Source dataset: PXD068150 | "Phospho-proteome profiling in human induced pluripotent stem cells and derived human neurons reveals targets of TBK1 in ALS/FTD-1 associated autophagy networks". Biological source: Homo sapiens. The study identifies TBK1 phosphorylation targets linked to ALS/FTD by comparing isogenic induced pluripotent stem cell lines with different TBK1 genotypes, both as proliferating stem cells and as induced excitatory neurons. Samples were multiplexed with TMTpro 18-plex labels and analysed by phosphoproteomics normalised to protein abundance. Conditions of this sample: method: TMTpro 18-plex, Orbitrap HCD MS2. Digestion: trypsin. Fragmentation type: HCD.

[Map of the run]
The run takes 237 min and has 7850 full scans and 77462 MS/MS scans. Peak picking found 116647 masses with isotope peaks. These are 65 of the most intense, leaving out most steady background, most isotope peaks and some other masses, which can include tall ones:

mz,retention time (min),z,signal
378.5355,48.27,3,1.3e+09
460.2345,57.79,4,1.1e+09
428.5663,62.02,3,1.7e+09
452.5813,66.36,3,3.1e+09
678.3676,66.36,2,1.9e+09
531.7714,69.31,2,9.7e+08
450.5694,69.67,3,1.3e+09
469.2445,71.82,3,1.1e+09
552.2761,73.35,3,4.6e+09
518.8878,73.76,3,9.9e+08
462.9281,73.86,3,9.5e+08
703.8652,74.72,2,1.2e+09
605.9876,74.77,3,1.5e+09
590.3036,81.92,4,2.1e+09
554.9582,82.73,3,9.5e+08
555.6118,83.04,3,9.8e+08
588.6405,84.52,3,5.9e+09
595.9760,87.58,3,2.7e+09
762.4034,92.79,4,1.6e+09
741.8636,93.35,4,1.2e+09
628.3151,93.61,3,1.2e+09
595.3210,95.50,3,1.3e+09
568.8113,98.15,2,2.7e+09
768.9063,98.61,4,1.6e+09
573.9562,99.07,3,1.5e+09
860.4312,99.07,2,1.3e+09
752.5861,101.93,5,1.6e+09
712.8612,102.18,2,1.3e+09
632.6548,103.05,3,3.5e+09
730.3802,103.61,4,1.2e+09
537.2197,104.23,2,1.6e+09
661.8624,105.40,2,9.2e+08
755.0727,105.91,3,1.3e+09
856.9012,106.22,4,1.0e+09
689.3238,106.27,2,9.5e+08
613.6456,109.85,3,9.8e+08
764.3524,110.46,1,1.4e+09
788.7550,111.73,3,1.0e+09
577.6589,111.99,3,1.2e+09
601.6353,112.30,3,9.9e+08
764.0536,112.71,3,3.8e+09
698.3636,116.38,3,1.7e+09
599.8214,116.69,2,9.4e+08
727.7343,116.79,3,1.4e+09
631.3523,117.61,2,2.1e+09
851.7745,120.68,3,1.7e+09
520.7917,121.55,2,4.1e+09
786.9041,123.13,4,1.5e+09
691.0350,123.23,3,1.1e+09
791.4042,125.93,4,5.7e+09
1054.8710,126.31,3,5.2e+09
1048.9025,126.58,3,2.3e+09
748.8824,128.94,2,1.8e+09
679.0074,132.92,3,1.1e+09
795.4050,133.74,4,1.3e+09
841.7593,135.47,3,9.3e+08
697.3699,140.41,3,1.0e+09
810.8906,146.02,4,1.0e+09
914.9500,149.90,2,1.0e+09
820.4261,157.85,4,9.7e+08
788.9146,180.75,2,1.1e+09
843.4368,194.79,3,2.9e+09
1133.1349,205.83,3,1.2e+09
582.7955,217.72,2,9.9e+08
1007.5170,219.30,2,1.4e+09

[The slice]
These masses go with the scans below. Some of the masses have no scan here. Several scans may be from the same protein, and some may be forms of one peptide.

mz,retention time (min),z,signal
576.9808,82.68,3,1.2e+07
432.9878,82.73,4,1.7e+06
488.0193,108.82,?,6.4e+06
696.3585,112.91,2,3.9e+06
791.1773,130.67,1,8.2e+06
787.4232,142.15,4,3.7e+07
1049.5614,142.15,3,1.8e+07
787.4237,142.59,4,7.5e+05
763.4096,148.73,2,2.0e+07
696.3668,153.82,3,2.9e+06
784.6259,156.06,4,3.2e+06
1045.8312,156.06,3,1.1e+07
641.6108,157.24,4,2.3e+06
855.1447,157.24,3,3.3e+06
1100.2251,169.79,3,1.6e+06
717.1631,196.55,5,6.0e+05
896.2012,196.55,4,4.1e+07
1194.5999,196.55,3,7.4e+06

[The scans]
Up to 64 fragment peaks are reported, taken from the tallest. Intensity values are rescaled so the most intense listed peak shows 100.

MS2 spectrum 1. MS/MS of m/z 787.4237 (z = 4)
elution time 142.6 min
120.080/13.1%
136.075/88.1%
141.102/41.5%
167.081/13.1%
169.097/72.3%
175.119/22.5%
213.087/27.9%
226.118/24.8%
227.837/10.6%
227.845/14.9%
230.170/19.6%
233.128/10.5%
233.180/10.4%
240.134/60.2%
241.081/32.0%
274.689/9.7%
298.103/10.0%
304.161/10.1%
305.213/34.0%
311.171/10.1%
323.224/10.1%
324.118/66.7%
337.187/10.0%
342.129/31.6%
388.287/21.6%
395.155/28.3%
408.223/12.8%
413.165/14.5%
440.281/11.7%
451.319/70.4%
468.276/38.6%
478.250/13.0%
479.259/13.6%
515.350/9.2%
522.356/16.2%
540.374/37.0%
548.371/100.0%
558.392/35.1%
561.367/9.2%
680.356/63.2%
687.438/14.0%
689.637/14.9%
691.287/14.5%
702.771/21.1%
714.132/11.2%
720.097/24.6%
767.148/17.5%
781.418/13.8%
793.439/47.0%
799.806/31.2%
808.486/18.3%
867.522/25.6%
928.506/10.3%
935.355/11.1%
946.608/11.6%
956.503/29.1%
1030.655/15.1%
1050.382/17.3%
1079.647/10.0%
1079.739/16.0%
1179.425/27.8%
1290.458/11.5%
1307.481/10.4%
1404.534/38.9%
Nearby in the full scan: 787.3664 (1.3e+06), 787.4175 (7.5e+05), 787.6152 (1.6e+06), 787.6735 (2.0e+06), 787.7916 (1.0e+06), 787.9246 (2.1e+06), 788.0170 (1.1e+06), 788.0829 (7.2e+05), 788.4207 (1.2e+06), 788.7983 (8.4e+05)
Marked peaks:
y1+: 451.319
y4+: 1079.739
y4++: 540.374
y11++: 1079.647
y11+++: 720.097
y14+++: 799.806
y9-H3PO4++: 946.608
y11-H3PO4++: 1030.655
b2-H3PO4+: 241.081
b3-H3PO4+: 342.129
b4-H3PO4+: 413.165
intact tag: 305.213
Candidate: [Acetyl]-S[Phospho]ETAPAAPAAPAPAEK[TMTpro]T[Phospho]PVK[TMTpro]K[TMTpro] - possible or [Acetyl]-SET[Phospho]APAAPAAPAPAEK[TMTpro]T[Phospho]PVK[TMTpro]K[TMTpro] - possible
Too few site-determining ions to place the modification firmly.
Source protein: Histone H1.4 (H1-4, P10412)

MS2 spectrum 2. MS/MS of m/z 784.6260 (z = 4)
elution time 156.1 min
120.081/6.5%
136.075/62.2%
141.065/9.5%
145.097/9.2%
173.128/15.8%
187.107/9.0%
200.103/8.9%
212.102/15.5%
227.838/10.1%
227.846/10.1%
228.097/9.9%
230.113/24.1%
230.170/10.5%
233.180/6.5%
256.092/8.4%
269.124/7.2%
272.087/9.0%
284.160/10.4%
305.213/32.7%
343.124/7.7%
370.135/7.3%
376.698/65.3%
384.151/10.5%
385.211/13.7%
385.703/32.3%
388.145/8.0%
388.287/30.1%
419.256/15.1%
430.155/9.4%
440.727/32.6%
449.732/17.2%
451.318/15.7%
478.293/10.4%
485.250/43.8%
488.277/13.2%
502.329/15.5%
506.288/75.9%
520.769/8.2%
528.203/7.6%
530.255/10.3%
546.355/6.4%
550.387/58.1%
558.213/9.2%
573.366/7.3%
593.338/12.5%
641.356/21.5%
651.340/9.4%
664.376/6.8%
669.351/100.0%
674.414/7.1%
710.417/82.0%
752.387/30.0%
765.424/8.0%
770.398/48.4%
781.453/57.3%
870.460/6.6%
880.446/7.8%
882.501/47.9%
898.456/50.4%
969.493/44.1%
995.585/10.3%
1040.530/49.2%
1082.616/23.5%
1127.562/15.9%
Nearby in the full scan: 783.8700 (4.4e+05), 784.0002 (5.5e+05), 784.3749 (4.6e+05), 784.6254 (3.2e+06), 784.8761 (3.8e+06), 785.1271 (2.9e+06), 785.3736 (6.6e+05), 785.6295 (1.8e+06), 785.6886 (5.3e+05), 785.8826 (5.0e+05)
Marked peaks:
y2+: 550.387
y3+: 710.417
y4+: 781.453
y5+: 882.501
y6+: 995.585
y7+: 1082.616
b2+: 419.256
b3+: 506.288
b4+: 669.351
b5+: 770.398
b6+: 898.456
b7+: 969.493
b8+: 1040.530
b9+: 1127.562
b3-H2O+: 488.277
b4-H2O+: 651.340
b5-H2O+: 752.387
b6-H2O+: 880.446
a3+: 478.293
a4+: 641.356
a6+: 870.460
internal-VS: 187.107
internal-QA: 200.103
internal-TQ-H2O: 212.102
internal-TQ: 230.113
internal-C[Carbamidomethyl]K[TMTpro]: 593.338
internal-AC[Carbamidomethyl]K[TMTpro]: 664.376
internal-TAC[Carbamidomethyl]K[TMTpro]: 765.424
imm Y: 136.075
intact tag: 305.213
Candidate: [TMTpro]-GGSYTQAASSDSAQGS[Phospho]DVSLTAC[Carbamidomethyl]K[TMTpro]V - possible or [TMTpro]-GGSYTQAASSDS[Phospho]AQGSDVSLTAC[Carbamidomethyl]K[TMTpro]V - unlikely or [TMTpro]-GGSYTQAASS[Phospho]DSAQGSDVSLTAC[Carbamidomethyl]K[TMTpro]V - unlikely
Too few site-determining ions to place the modification firmly.
Source protein: HLA class I histocompatibility antigen, A alpha chain (HLA-A, P04439)

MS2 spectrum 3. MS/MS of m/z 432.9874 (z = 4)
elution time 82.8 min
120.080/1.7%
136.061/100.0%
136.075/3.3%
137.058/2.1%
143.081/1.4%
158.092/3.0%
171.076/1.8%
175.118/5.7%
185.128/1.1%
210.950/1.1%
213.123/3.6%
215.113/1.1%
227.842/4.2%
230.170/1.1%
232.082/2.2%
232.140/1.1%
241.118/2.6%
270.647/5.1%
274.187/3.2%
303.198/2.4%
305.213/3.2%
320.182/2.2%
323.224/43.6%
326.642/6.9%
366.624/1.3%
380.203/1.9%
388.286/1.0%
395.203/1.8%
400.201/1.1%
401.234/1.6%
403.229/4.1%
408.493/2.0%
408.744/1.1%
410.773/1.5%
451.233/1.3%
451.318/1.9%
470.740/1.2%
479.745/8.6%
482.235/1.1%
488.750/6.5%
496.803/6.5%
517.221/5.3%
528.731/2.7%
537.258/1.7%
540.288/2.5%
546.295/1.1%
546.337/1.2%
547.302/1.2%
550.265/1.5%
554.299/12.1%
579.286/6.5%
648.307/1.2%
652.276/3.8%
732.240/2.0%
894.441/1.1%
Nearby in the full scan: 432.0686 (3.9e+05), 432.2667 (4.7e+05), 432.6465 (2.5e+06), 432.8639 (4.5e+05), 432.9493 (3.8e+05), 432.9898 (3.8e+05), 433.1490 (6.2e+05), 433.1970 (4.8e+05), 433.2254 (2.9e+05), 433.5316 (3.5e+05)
Marked peaks:
y1+: 175.118
y2+: 274.187
y3+: 403.229
y4+: 540.288
y4++: 270.647
y5++: 320.182
y1-NH3+: 158.092
y8-H3PO4+: 894.441
b4-H3PO4++: 496.803
b5-H3PO4++: 546.337
precursor-H3PO4++++: 408.493
intact tag: 305.213
precursor-H3PO4++++ isotope: 408.744
Candidate: [TMTpro]-K[TMTpro]AS[Phospho]DVHEVR - probable
Source protein: Pyruvate kinase PKM (PKM, P14618)

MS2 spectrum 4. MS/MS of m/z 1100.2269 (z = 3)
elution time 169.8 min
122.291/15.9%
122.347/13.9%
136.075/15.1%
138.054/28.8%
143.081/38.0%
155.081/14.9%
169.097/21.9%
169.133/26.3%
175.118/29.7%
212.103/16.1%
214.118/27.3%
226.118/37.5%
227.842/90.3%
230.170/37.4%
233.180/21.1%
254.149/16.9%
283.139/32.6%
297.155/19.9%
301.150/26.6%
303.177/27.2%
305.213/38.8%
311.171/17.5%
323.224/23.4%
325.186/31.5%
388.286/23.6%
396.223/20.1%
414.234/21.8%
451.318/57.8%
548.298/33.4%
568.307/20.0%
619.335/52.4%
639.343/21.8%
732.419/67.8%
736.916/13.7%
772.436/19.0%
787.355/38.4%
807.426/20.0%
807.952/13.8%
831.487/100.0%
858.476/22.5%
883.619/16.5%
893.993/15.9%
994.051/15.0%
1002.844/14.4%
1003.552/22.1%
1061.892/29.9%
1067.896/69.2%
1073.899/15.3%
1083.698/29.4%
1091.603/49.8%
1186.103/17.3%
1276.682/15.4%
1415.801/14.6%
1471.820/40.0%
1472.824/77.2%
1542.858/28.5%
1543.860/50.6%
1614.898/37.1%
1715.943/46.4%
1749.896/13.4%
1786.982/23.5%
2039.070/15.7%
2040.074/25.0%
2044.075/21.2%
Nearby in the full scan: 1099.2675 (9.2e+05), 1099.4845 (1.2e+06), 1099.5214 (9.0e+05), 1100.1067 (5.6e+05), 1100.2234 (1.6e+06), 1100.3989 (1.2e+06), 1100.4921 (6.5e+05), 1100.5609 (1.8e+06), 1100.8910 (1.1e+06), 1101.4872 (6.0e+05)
Marked peaks:
y1+: 175.118
y2+: 303.177
y6+: 787.355
y8+: 1276.682
b2+: 548.298
b3+: 619.335
b4+: 732.419
b5+: 831.487
intact tag: 305.213
Candidate: [TMTpro]-NEALVPVNS[Phospho]SLQEAWGK[TMTpro]PEEEQR - possible or [TMTpro]-NEALVPVNSS[Phospho]LQEAWGK[TMTpro]PEEEQR - possible
Too few site-determining ions to place the modification firmly.
Source protein: FYVE and coiled-coil domain-containing protein 1 (FYCO1, Q9BQS8)

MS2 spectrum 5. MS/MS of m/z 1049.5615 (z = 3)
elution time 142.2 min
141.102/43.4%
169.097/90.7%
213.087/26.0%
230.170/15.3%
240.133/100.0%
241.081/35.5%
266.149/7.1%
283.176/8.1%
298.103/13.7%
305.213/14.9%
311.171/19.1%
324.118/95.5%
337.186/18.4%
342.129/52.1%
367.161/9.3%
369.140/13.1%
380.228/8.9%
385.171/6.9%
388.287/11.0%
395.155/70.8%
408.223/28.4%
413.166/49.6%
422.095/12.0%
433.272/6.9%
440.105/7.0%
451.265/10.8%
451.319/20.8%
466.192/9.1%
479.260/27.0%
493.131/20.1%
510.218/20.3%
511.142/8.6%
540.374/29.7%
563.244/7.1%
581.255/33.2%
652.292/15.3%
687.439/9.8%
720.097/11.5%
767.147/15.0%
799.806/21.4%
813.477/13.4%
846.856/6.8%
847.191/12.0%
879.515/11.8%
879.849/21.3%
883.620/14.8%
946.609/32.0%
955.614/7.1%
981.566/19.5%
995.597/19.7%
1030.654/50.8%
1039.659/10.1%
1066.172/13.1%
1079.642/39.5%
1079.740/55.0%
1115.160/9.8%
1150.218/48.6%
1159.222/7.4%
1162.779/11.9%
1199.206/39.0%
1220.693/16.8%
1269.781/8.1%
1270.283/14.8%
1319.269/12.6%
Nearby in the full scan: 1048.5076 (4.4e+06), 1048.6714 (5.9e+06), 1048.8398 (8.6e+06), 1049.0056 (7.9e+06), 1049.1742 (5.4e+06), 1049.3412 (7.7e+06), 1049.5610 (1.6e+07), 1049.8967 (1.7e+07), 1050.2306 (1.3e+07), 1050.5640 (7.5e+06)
Marked peaks:
y1+: 451.319
y2+: 883.620
y4+: 1079.740
y4++: 540.374
y9++: 995.597
y11++: 1079.642
y12++: 1115.160
y14++: 1199.206
b3+: 440.105
b4+: 511.142
y5-H3PO4+: 1162.779
y9-H3PO4++: 946.609
y11-H3PO4++: 1030.654
y12-H3PO4++: 1066.172
y14-H3PO4++: 1150.218
y17-H3PO4++: 1269.781
b2-H3PO4+: 241.081
b3-H3PO4+: 342.129
b3-H2O+: 422.095
b4-H3PO4+: 413.166
b4-H2O+: 493.131
b5-H3PO4+: 510.218
b6-H3PO4+: 581.255
b7-H3PO4+: 652.292
internal-AP-CO: 141.102
internal-AP: 169.097
internal-APA: 240.133
internal-PAP: 266.149
internal-APAA: 311.171
internal-PAAP: 337.186
internal-PAAPA: 408.223
internal-PAAPAA: 479.260
intact tag: 305.213
y17-H3PO4++ isotope: 1270.283
Candidate: [Acetyl]-S[Phospho]ETAPAAPAAPAPAEK[TMTpro]T[Phospho]PVK[TMTpro]K[TMTpro] - probable
Source protein: Histone H1.4 (H1-4, P10412)

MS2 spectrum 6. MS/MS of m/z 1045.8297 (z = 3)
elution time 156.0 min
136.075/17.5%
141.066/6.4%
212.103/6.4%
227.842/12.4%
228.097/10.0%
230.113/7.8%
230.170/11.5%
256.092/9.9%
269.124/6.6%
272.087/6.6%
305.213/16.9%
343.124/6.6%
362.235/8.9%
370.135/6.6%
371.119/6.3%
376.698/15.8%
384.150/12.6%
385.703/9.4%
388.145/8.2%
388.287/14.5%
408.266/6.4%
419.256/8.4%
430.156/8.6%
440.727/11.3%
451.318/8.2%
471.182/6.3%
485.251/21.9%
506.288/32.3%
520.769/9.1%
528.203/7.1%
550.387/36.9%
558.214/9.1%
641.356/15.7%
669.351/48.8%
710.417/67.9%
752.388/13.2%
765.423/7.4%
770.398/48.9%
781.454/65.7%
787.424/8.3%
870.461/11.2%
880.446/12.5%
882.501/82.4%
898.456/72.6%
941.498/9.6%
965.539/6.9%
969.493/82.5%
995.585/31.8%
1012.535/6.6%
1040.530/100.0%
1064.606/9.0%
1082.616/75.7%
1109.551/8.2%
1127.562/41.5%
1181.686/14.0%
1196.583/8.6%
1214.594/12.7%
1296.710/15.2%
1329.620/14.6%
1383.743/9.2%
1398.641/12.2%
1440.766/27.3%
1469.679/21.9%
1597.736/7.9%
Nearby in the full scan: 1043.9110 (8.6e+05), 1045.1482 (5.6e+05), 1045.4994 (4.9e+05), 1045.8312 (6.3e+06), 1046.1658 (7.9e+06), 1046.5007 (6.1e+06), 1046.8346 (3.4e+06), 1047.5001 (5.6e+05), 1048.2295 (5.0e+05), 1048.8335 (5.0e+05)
Marked peaks:
y2+: 550.387
y3+: 710.417
y4+: 781.454
y5+: 882.501
y6+: 995.585
y7+: 1082.616
y8+: 1181.686
y9+: 1296.710
y10+: 1383.743
y11+: 1440.766
b1+: 362.235
b2+: 419.256
b3+: 506.288
b4+: 669.351
b5+: 770.398
b6+: 898.456
b7+: 969.493
b8+: 1040.530
b9+: 1127.562
b10+: 1214.594
b11+: 1329.620
y7-H2O+: 1064.606
b5-H2O+: 752.388
b6-H2O+: 880.446
b9-H2O+: 1109.551
b10-H2O+: 1196.583
b12-H3PO4+: 1398.641
b13-H3PO4+: 1469.679
b14-H3PO4+: 1597.736
a4+: 641.356
a6+: 870.461
a7+: 941.498
a8+: 1012.535
internal-TQ-H2O: 212.103
internal-TQ: 230.113
internal-QGSD: 388.145
internal-TAC[Carbamidomethyl]K[TMTpro]: 765.423
imm Y: 136.075
intact tag: 305.213
Candidate: [TMTpro]-GGSYTQAASSDS[Phospho]AQGSDVSLTAC[Carbamidomethyl]K[TMTpro]V - confident
Source protein: HLA class I histocompatibility antigen, A alpha chain (HLA-A, P04439)

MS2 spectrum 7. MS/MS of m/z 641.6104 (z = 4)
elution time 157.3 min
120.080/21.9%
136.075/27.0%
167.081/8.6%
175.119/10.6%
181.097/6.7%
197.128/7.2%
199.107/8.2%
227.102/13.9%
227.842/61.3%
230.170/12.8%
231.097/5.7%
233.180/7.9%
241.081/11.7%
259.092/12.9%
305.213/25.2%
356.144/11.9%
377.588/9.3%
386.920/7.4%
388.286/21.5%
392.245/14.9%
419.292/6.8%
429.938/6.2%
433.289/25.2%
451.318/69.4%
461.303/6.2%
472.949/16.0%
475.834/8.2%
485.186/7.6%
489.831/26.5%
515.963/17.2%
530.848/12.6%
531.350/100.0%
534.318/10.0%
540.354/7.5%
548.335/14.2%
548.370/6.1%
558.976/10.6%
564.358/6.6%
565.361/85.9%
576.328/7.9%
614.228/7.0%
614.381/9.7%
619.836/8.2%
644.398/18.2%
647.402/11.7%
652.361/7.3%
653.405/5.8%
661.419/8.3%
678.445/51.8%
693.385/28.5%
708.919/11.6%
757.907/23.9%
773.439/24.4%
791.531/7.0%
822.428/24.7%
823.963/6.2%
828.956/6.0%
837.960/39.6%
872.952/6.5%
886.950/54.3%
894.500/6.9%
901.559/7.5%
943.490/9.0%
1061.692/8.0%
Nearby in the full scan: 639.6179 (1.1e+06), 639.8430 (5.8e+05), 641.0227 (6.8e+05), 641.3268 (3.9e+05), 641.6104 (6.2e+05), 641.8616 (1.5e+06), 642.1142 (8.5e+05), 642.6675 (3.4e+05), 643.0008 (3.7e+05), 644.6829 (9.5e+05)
Marked peaks:
y1+: 451.318
y2+: 565.361
y3+: 678.445
y4+: 791.531
b3++: 433.289
b4++: 489.831
b7++: 693.385
b8++: 757.907
b9++: 822.428
b10++: 886.950
b11++: 943.490
y2-NH3+: 548.335
y3-NH3+: 661.419
b5-H3PO4+: 1061.692
b5-H3PO4++: 531.350
b7-H3PO4++: 644.398
b8-H3PO4++: 708.919
b9-H3PO4++: 773.439
b10-H3PO4++: 837.960
b11-H3PO4++: 894.500
internal-PE-CO: 199.107
internal-PE: 227.102
internal-EE-CO: 231.097
internal-EE-H2O: 241.081
internal-EE: 259.092
internal-PEE: 356.144
internal-PEEE: 485.186
internal-PEEEE: 614.228
intact tag: 305.213
Candidate: [TMTpro]-GAK[TMTpro]LT[Phospho]PEEEEILNK[TMTpro] - confident
Source protein: Small ribosomal subunit protein eS8 (RPS8, P62241)

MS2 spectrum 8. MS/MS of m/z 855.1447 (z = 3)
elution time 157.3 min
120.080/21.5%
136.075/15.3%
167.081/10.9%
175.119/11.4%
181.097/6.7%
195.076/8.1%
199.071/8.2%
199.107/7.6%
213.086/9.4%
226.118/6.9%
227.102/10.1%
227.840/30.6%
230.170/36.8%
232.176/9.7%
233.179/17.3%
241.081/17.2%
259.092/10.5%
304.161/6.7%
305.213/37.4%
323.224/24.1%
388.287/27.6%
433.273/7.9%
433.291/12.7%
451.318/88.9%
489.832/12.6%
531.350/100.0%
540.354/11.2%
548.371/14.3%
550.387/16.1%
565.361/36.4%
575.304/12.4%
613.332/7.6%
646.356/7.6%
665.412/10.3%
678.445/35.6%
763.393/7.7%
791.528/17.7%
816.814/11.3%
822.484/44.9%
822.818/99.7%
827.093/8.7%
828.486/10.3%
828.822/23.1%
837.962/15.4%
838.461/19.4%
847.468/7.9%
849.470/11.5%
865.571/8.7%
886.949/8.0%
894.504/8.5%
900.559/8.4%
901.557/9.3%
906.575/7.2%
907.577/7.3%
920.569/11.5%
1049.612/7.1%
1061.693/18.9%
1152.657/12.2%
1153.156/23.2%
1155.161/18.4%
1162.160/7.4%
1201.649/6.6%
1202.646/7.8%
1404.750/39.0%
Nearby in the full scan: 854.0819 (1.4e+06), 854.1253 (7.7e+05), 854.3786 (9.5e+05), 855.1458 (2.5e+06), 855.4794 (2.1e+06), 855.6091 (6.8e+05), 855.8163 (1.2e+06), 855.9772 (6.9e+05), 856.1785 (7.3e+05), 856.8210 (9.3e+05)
Same neutral mass as scan 7, at another charge and at about the same time. The peaks in common include that scan's b3++, b4++, b10++, y1+, y2+, y3+ and y4+.
Marked peaks:
y1+: 451.318
y2+: 565.361
y3+: 678.445
y4+: 791.528
y5+: 920.569
y6+: 1049.612
y9+: 1404.750
b2+: 433.273
b3+: 865.571
b3++: 433.291
b4++: 489.832
b10++: 886.949
b5-H3PO4+: 1061.693
b5-H3PO4++: 531.350
b10-H3PO4++: 837.962
b11-H3PO4++: 894.504
precursor-H3PO4+++: 822.484
precursor-NH3+++: 849.470
internal-PE-CO: 199.107
internal-PE: 227.102
internal-EE-H2O: 241.081
internal-EE: 259.092
intact tag: 305.213
precursor-H3PO4+++ isotope: 822.818
b10-H3PO4++ isotope: 838.461
Candidate: [TMTpro]-GAK[TMTpro]LT[Phospho]PEEEEILNK[TMTpro] - confident
Source protein: Small ribosomal subunit protein eS8 (RPS8, P62241)

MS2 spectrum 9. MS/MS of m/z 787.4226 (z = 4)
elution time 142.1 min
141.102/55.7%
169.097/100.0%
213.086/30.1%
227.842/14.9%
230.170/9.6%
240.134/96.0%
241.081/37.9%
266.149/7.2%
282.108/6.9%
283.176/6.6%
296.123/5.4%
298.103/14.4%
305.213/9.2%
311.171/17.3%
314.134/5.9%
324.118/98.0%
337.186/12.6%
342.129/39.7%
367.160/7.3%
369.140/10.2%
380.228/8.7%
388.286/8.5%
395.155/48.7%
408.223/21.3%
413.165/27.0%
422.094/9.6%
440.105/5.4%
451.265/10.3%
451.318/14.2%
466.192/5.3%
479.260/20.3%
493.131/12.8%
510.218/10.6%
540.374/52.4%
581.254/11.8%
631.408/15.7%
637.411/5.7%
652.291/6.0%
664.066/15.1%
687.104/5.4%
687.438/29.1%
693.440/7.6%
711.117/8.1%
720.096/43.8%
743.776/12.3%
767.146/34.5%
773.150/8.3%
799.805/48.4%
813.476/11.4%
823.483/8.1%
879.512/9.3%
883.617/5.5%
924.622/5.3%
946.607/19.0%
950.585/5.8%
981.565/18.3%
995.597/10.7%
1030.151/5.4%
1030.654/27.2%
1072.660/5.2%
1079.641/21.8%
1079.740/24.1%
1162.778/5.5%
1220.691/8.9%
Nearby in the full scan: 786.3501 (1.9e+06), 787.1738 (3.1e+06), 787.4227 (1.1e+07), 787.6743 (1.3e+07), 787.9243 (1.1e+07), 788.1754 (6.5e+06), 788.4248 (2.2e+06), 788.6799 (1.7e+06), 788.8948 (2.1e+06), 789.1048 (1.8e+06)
Same neutral mass as scan 5, in a different charge state and at about the same time. The peaks in common include scan 5's b3+, y1+, y2+, y4+, y4++, y9++ and y11++.
Marked peaks:
y1+: 451.318
y2+: 883.617
y4+: 1079.740
y4++: 540.374
y9++: 995.597
y9+++: 664.066
y11++: 1079.641
y11+++: 720.096
y12+++: 743.776
y14+++: 799.805
y15+++: 823.483
y17+++: 879.512
b3+: 440.105
y5-H3PO4+: 1162.778
y9-H3PO4++: 946.607
y11-H3PO4++: 1030.654
b2-H3PO4+: 241.081
b3-H3PO4+: 342.129
b3-H2O+: 422.094
b4-H3PO4+: 413.165
b4-H2O+: 493.131
b5-H3PO4+: 510.218
b6-H3PO4+: 581.254
b7-H3PO4+: 652.291
internal-APA: 240.134
internal-PAP: 266.149
internal-APAA: 311.171
internal-PAAP: 337.186
internal-PAAPA: 408.223
internal-PAAPAA: 479.260
intact tag: 305.213
Candidate: [Acetyl]-S[Phospho]ETAPAAPAAPAPAEK[TMTpro]T[Phospho]PVK[TMTpro]K[TMTpro] - confident
Source protein: Histone H1.4 (H1-4, P10412)

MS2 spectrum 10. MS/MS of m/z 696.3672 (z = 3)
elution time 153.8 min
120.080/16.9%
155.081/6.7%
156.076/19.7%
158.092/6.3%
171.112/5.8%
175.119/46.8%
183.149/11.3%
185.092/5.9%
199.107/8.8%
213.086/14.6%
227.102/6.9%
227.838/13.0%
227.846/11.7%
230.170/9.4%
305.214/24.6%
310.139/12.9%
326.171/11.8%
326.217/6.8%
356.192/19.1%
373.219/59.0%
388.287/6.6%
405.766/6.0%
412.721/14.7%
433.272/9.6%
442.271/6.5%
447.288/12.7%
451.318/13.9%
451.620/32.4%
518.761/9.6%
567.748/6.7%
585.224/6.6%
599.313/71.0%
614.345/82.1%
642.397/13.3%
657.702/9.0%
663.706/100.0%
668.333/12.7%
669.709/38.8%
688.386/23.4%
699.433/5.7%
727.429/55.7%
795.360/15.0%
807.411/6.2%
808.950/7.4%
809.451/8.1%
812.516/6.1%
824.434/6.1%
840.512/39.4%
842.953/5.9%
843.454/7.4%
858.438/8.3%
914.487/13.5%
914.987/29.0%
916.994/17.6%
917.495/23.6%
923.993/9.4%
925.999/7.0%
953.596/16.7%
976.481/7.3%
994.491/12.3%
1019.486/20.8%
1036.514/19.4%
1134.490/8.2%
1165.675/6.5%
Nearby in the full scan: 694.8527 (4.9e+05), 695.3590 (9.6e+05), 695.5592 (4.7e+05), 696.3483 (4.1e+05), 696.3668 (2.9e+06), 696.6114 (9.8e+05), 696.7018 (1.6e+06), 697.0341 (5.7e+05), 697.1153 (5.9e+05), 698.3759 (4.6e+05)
Marked peaks:
y1+: 175.119
y3+: 373.219
y5+: 599.313
y9+: 1134.490
y9++: 567.748
b3+: 614.345
b4+: 727.429
b5+: 840.512
b6+: 953.596
b8+: 1165.675
y1-NH3+: 158.092
y3-NH3+: 356.192
y6-H3PO4+: 668.333
y7-H3PO4+: 824.434
y7-H3PO4++: 412.721
y9-H3PO4+: 1036.514
y9-H3PO4++: 518.761
y12-H3PO4++: 688.386
b12-H3PO4++: 808.950
a4+: 699.433
a5+: 812.516
precursor-H3PO4+++: 663.706
internal-PT-CO: 171.112
internal-PD-CO: 185.092
internal-PT: 199.107
internal-PD: 213.086
internal-PE: 227.102
internal-PDL: 326.171
intact tag: 305.214
b12-H3PO4++ isotope: 809.451
Candidate: [TMTpro]-PPDLLIPDRS[Phospho]PEPTR - confident
Source protein: Peptidyl-prolyl cis-trans isomerase-like 4 (PPIL4, Q8WUA2)

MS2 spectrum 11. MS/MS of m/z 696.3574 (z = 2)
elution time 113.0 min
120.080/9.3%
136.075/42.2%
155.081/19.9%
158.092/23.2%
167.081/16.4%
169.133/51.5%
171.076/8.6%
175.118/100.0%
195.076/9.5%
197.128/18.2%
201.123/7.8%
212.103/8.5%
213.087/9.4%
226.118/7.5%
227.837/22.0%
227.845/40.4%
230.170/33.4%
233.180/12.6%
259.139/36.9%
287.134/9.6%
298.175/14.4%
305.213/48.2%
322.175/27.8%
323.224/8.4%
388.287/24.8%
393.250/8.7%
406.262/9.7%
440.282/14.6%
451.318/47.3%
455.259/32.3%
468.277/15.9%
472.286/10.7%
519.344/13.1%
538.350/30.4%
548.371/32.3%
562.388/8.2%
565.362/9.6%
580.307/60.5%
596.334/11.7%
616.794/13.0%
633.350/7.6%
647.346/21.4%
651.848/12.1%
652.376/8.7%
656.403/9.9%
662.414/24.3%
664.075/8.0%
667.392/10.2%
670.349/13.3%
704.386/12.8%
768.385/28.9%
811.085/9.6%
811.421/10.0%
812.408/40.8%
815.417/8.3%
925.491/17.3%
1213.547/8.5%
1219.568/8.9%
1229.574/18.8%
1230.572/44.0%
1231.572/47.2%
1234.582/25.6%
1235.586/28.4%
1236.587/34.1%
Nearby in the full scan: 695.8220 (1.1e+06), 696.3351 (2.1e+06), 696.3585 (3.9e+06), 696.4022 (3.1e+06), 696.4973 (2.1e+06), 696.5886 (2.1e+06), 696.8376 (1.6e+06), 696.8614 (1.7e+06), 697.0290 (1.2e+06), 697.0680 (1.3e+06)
Marked peaks:
y1+: 175.118
y4+: 580.307
b1+: 468.277
b2+: 596.334
b4+: 812.408
b5+: 925.491
y1-NH3+: 158.092
y2-NH3+: 287.134
a1+: 440.282
imm Y: 136.075
intact tag: 305.213
Candidate: [TMTpro]-YQTDLYER - confident
Source protein: Peptidyl-prolyl cis-trans isomerase-like 4 (PPIL4, Q8WUA2)

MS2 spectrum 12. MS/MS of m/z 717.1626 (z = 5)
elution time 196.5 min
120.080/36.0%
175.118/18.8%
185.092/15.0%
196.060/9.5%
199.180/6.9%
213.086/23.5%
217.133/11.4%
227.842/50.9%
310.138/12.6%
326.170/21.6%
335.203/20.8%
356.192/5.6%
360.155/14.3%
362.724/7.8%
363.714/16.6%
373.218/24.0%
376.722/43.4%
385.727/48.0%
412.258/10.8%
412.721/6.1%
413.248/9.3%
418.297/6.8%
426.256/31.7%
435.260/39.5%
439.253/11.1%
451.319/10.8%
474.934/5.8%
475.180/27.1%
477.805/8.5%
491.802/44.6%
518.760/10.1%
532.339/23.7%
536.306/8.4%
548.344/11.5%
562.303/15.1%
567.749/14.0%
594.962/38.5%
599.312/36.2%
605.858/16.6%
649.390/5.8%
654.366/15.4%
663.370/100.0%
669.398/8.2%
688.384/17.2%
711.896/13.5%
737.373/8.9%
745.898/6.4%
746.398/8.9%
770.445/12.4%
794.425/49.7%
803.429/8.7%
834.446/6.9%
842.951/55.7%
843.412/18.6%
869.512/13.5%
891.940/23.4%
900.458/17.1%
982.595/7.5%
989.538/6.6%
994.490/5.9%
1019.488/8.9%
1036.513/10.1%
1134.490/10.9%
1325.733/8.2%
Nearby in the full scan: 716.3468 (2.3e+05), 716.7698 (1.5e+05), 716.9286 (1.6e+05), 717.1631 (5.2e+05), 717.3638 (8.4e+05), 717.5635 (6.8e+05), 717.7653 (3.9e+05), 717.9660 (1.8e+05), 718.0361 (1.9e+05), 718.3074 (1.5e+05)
Relative to scan 10, the neutral mass is about 1494.70 Da heavier. Recurring here: that scan's y1+, y3+, y5+, y9+ and y9++.
Marked peaks:
y1+: 175.118
y3+: 373.218
y5+: 599.312
y9+: 1134.490
y9++: 567.749
y12++: 737.373
y14++: 843.412
y15++: 891.940
y15+++: 594.962
b1+: 418.297
b2+: 532.339
b3+: 669.398
b3++: 335.203
b4+: 770.445
b4++: 385.727
b5+: 869.512
b5++: 435.260
b6+: 982.595
b6++: 491.802
b7++: 548.344
b8++: 605.858
b9+: 1325.733
b9++: 663.370
b10++: 711.896
b12++: 842.951
b13++: 900.458
y3-NH3+: 356.192
y7-H3PO4++: 412.721
y9-H3PO4+: 1036.513
y9-H3PO4++: 518.760
y12-H3PO4++: 688.384
y13-H3PO4++: 745.898
y14-H3PO4++: 794.425
b4-H2O++: 376.722
b5-H2O++: 426.256
b9-H2O++: 654.366
internal-DP-CO: 185.092
internal-DP: 213.086
internal-DPP: 310.138
internal-PDL: 326.170
internal-DPF: 360.155
internal-PDLL: 439.253
internal-DDPF: 475.180
internal-PPDLL: 536.306
internal-PPDLLI: 649.390
imm F: 120.080
y13-H3PO4++ isotope: 746.398
Candidate: [TMTpro]-INHTVILDDPFDDPPDLLIPDRS[Phospho]PEPTR - confident
Source protein: Peptidyl-prolyl cis-trans isomerase-like 4 (PPIL4, Q8WUA2)

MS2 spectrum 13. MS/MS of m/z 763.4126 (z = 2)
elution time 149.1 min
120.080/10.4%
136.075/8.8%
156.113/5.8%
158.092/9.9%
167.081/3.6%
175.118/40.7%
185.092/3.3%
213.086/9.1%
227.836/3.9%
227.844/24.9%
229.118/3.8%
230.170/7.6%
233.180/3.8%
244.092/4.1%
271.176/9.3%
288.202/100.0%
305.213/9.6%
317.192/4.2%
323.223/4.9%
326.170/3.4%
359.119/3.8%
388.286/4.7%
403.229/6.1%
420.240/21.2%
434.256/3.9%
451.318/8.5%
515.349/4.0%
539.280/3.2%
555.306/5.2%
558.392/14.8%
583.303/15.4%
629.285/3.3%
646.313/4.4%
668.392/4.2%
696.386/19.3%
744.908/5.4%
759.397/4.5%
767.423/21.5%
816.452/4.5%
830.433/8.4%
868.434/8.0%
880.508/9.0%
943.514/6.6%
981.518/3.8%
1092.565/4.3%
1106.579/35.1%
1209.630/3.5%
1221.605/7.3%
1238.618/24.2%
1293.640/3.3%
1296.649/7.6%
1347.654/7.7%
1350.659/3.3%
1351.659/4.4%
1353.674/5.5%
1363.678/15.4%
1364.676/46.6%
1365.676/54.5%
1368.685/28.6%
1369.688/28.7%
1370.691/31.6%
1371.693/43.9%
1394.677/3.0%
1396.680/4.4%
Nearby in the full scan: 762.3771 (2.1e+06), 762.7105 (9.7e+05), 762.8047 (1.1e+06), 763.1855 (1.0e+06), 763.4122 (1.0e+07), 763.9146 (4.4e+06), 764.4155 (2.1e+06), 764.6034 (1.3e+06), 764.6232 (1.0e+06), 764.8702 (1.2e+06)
Marked peaks:
y1+: 175.118
y2+: 288.202
y3+: 403.229
y5+: 646.313
y6+: 759.397
y7+: 830.433
y8+: 943.514
y9+: 1106.579
b1+: 420.240
b2+: 583.303
b3+: 696.386
b4+: 767.423
b5+: 880.508
b8+: 1238.618
y1-NH3+: 158.092
y2-NH3+: 271.176
y5-NH3+: 629.285
a2+: 555.306
a3+: 668.392
internal-DL: 229.118
internal-NE: 244.092
internal-NED: 359.119
imm Y: 136.075
intact tag: 305.213
Candidate: [TMTpro]-DYIALNEDLR - probable or [TMTpro]-DYLALNEDLR - unlikely
Leucine and isoleucine cannot be told apart here.
Source protein: HLA class I histocompatibility antigen, A alpha chain (HLA-A, P04439) (or a close relative)

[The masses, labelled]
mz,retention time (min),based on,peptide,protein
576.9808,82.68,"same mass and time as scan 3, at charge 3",[TMTpro]-K[TMTpro]AS[Phospho]DVHEVR,PKM
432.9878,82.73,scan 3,[TMTpro]-K[TMTpro]AS[Phospho]DVHEVR,PKM
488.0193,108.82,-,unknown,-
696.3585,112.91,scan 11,[TMTpro]-YQTDLYER,PPIL4
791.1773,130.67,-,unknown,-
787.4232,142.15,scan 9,[Acetyl]-S[Phospho]ETAPAAPAAPAPAEK[TMTpro]T[Phospho]PVK[TMTpro]K[TMTpro],H1-4
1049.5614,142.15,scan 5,[Acetyl]-S[Phospho]ETAPAAPAAPAPAEK[TMTpro]T[Phospho]PVK[TMTpro]K[TMTpro],H1-4
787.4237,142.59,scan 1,[Acetyl]-S[Phospho]ETAPAAPAAPAPAEK[TMTpro]T[Phospho]PVK[TMTpro]K[TMTpro] (site uncertain),H1-4
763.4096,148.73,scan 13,[TMTpro]-DYIALNEDLR,HLA-A (or a close relative)
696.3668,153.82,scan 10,[TMTpro]-PPDLLIPDRS[Phospho]PEPTR,PPIL4
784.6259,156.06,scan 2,[TMTpro]-GGSYTQAASSDSAQGS[Phospho]DVSLTAC[Carbamidomethyl]K[TMTpro]V (site uncertain),HLA-A
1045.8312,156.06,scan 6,[TMTpro]-GGSYTQAASSDS[Phospho]AQGSDVSLTAC[Carbamidomethyl]K[TMTpro]V,HLA-A
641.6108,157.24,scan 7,[TMTpro]-GAK[TMTpro]LT[Phospho]PEEEEILNK[TMTpro],RPS8
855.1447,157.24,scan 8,[TMTpro]-GAK[TMTpro]LT[Phospho]PEEEEILNK[TMTpro],RPS8
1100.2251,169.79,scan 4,[TMTpro]-NEALVPVNS[Phospho]SLQEAWGK[TMTpro]PEEEQR (site uncertain),FYCO1
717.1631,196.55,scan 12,[TMTpro]-INHTVILDDPFDDPPDLLIPDRS[Phospho]PEPTR,PPIL4
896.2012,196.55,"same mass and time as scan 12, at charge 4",[TMTpro]-INHTVILDDPFDDPPDLLIPDRS[Phospho]PEPTR,PPIL4
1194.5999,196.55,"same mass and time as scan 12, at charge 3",[TMTpro]-INHTVILDDPFDDPPDLLIPDRS[Phospho]PEPTR,PPIL4

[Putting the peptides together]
- Scans 2, 6 and 13: 2 peptides of HLA class I histocompatibility antigen, A alpha chain (HLA-A, P04439). These scans cover residues 146-155 and 341-365 of its 365 residues. 1 of the peptides could also come from a close relative.
- Scans 10, 11 and 12: 3 peptides of Peptidyl-prolyl cis-trans isomerase-like 4 (PPIL4, Q8WUA2). These scans cover residues 156-183 and 461-468 of its 492 residues.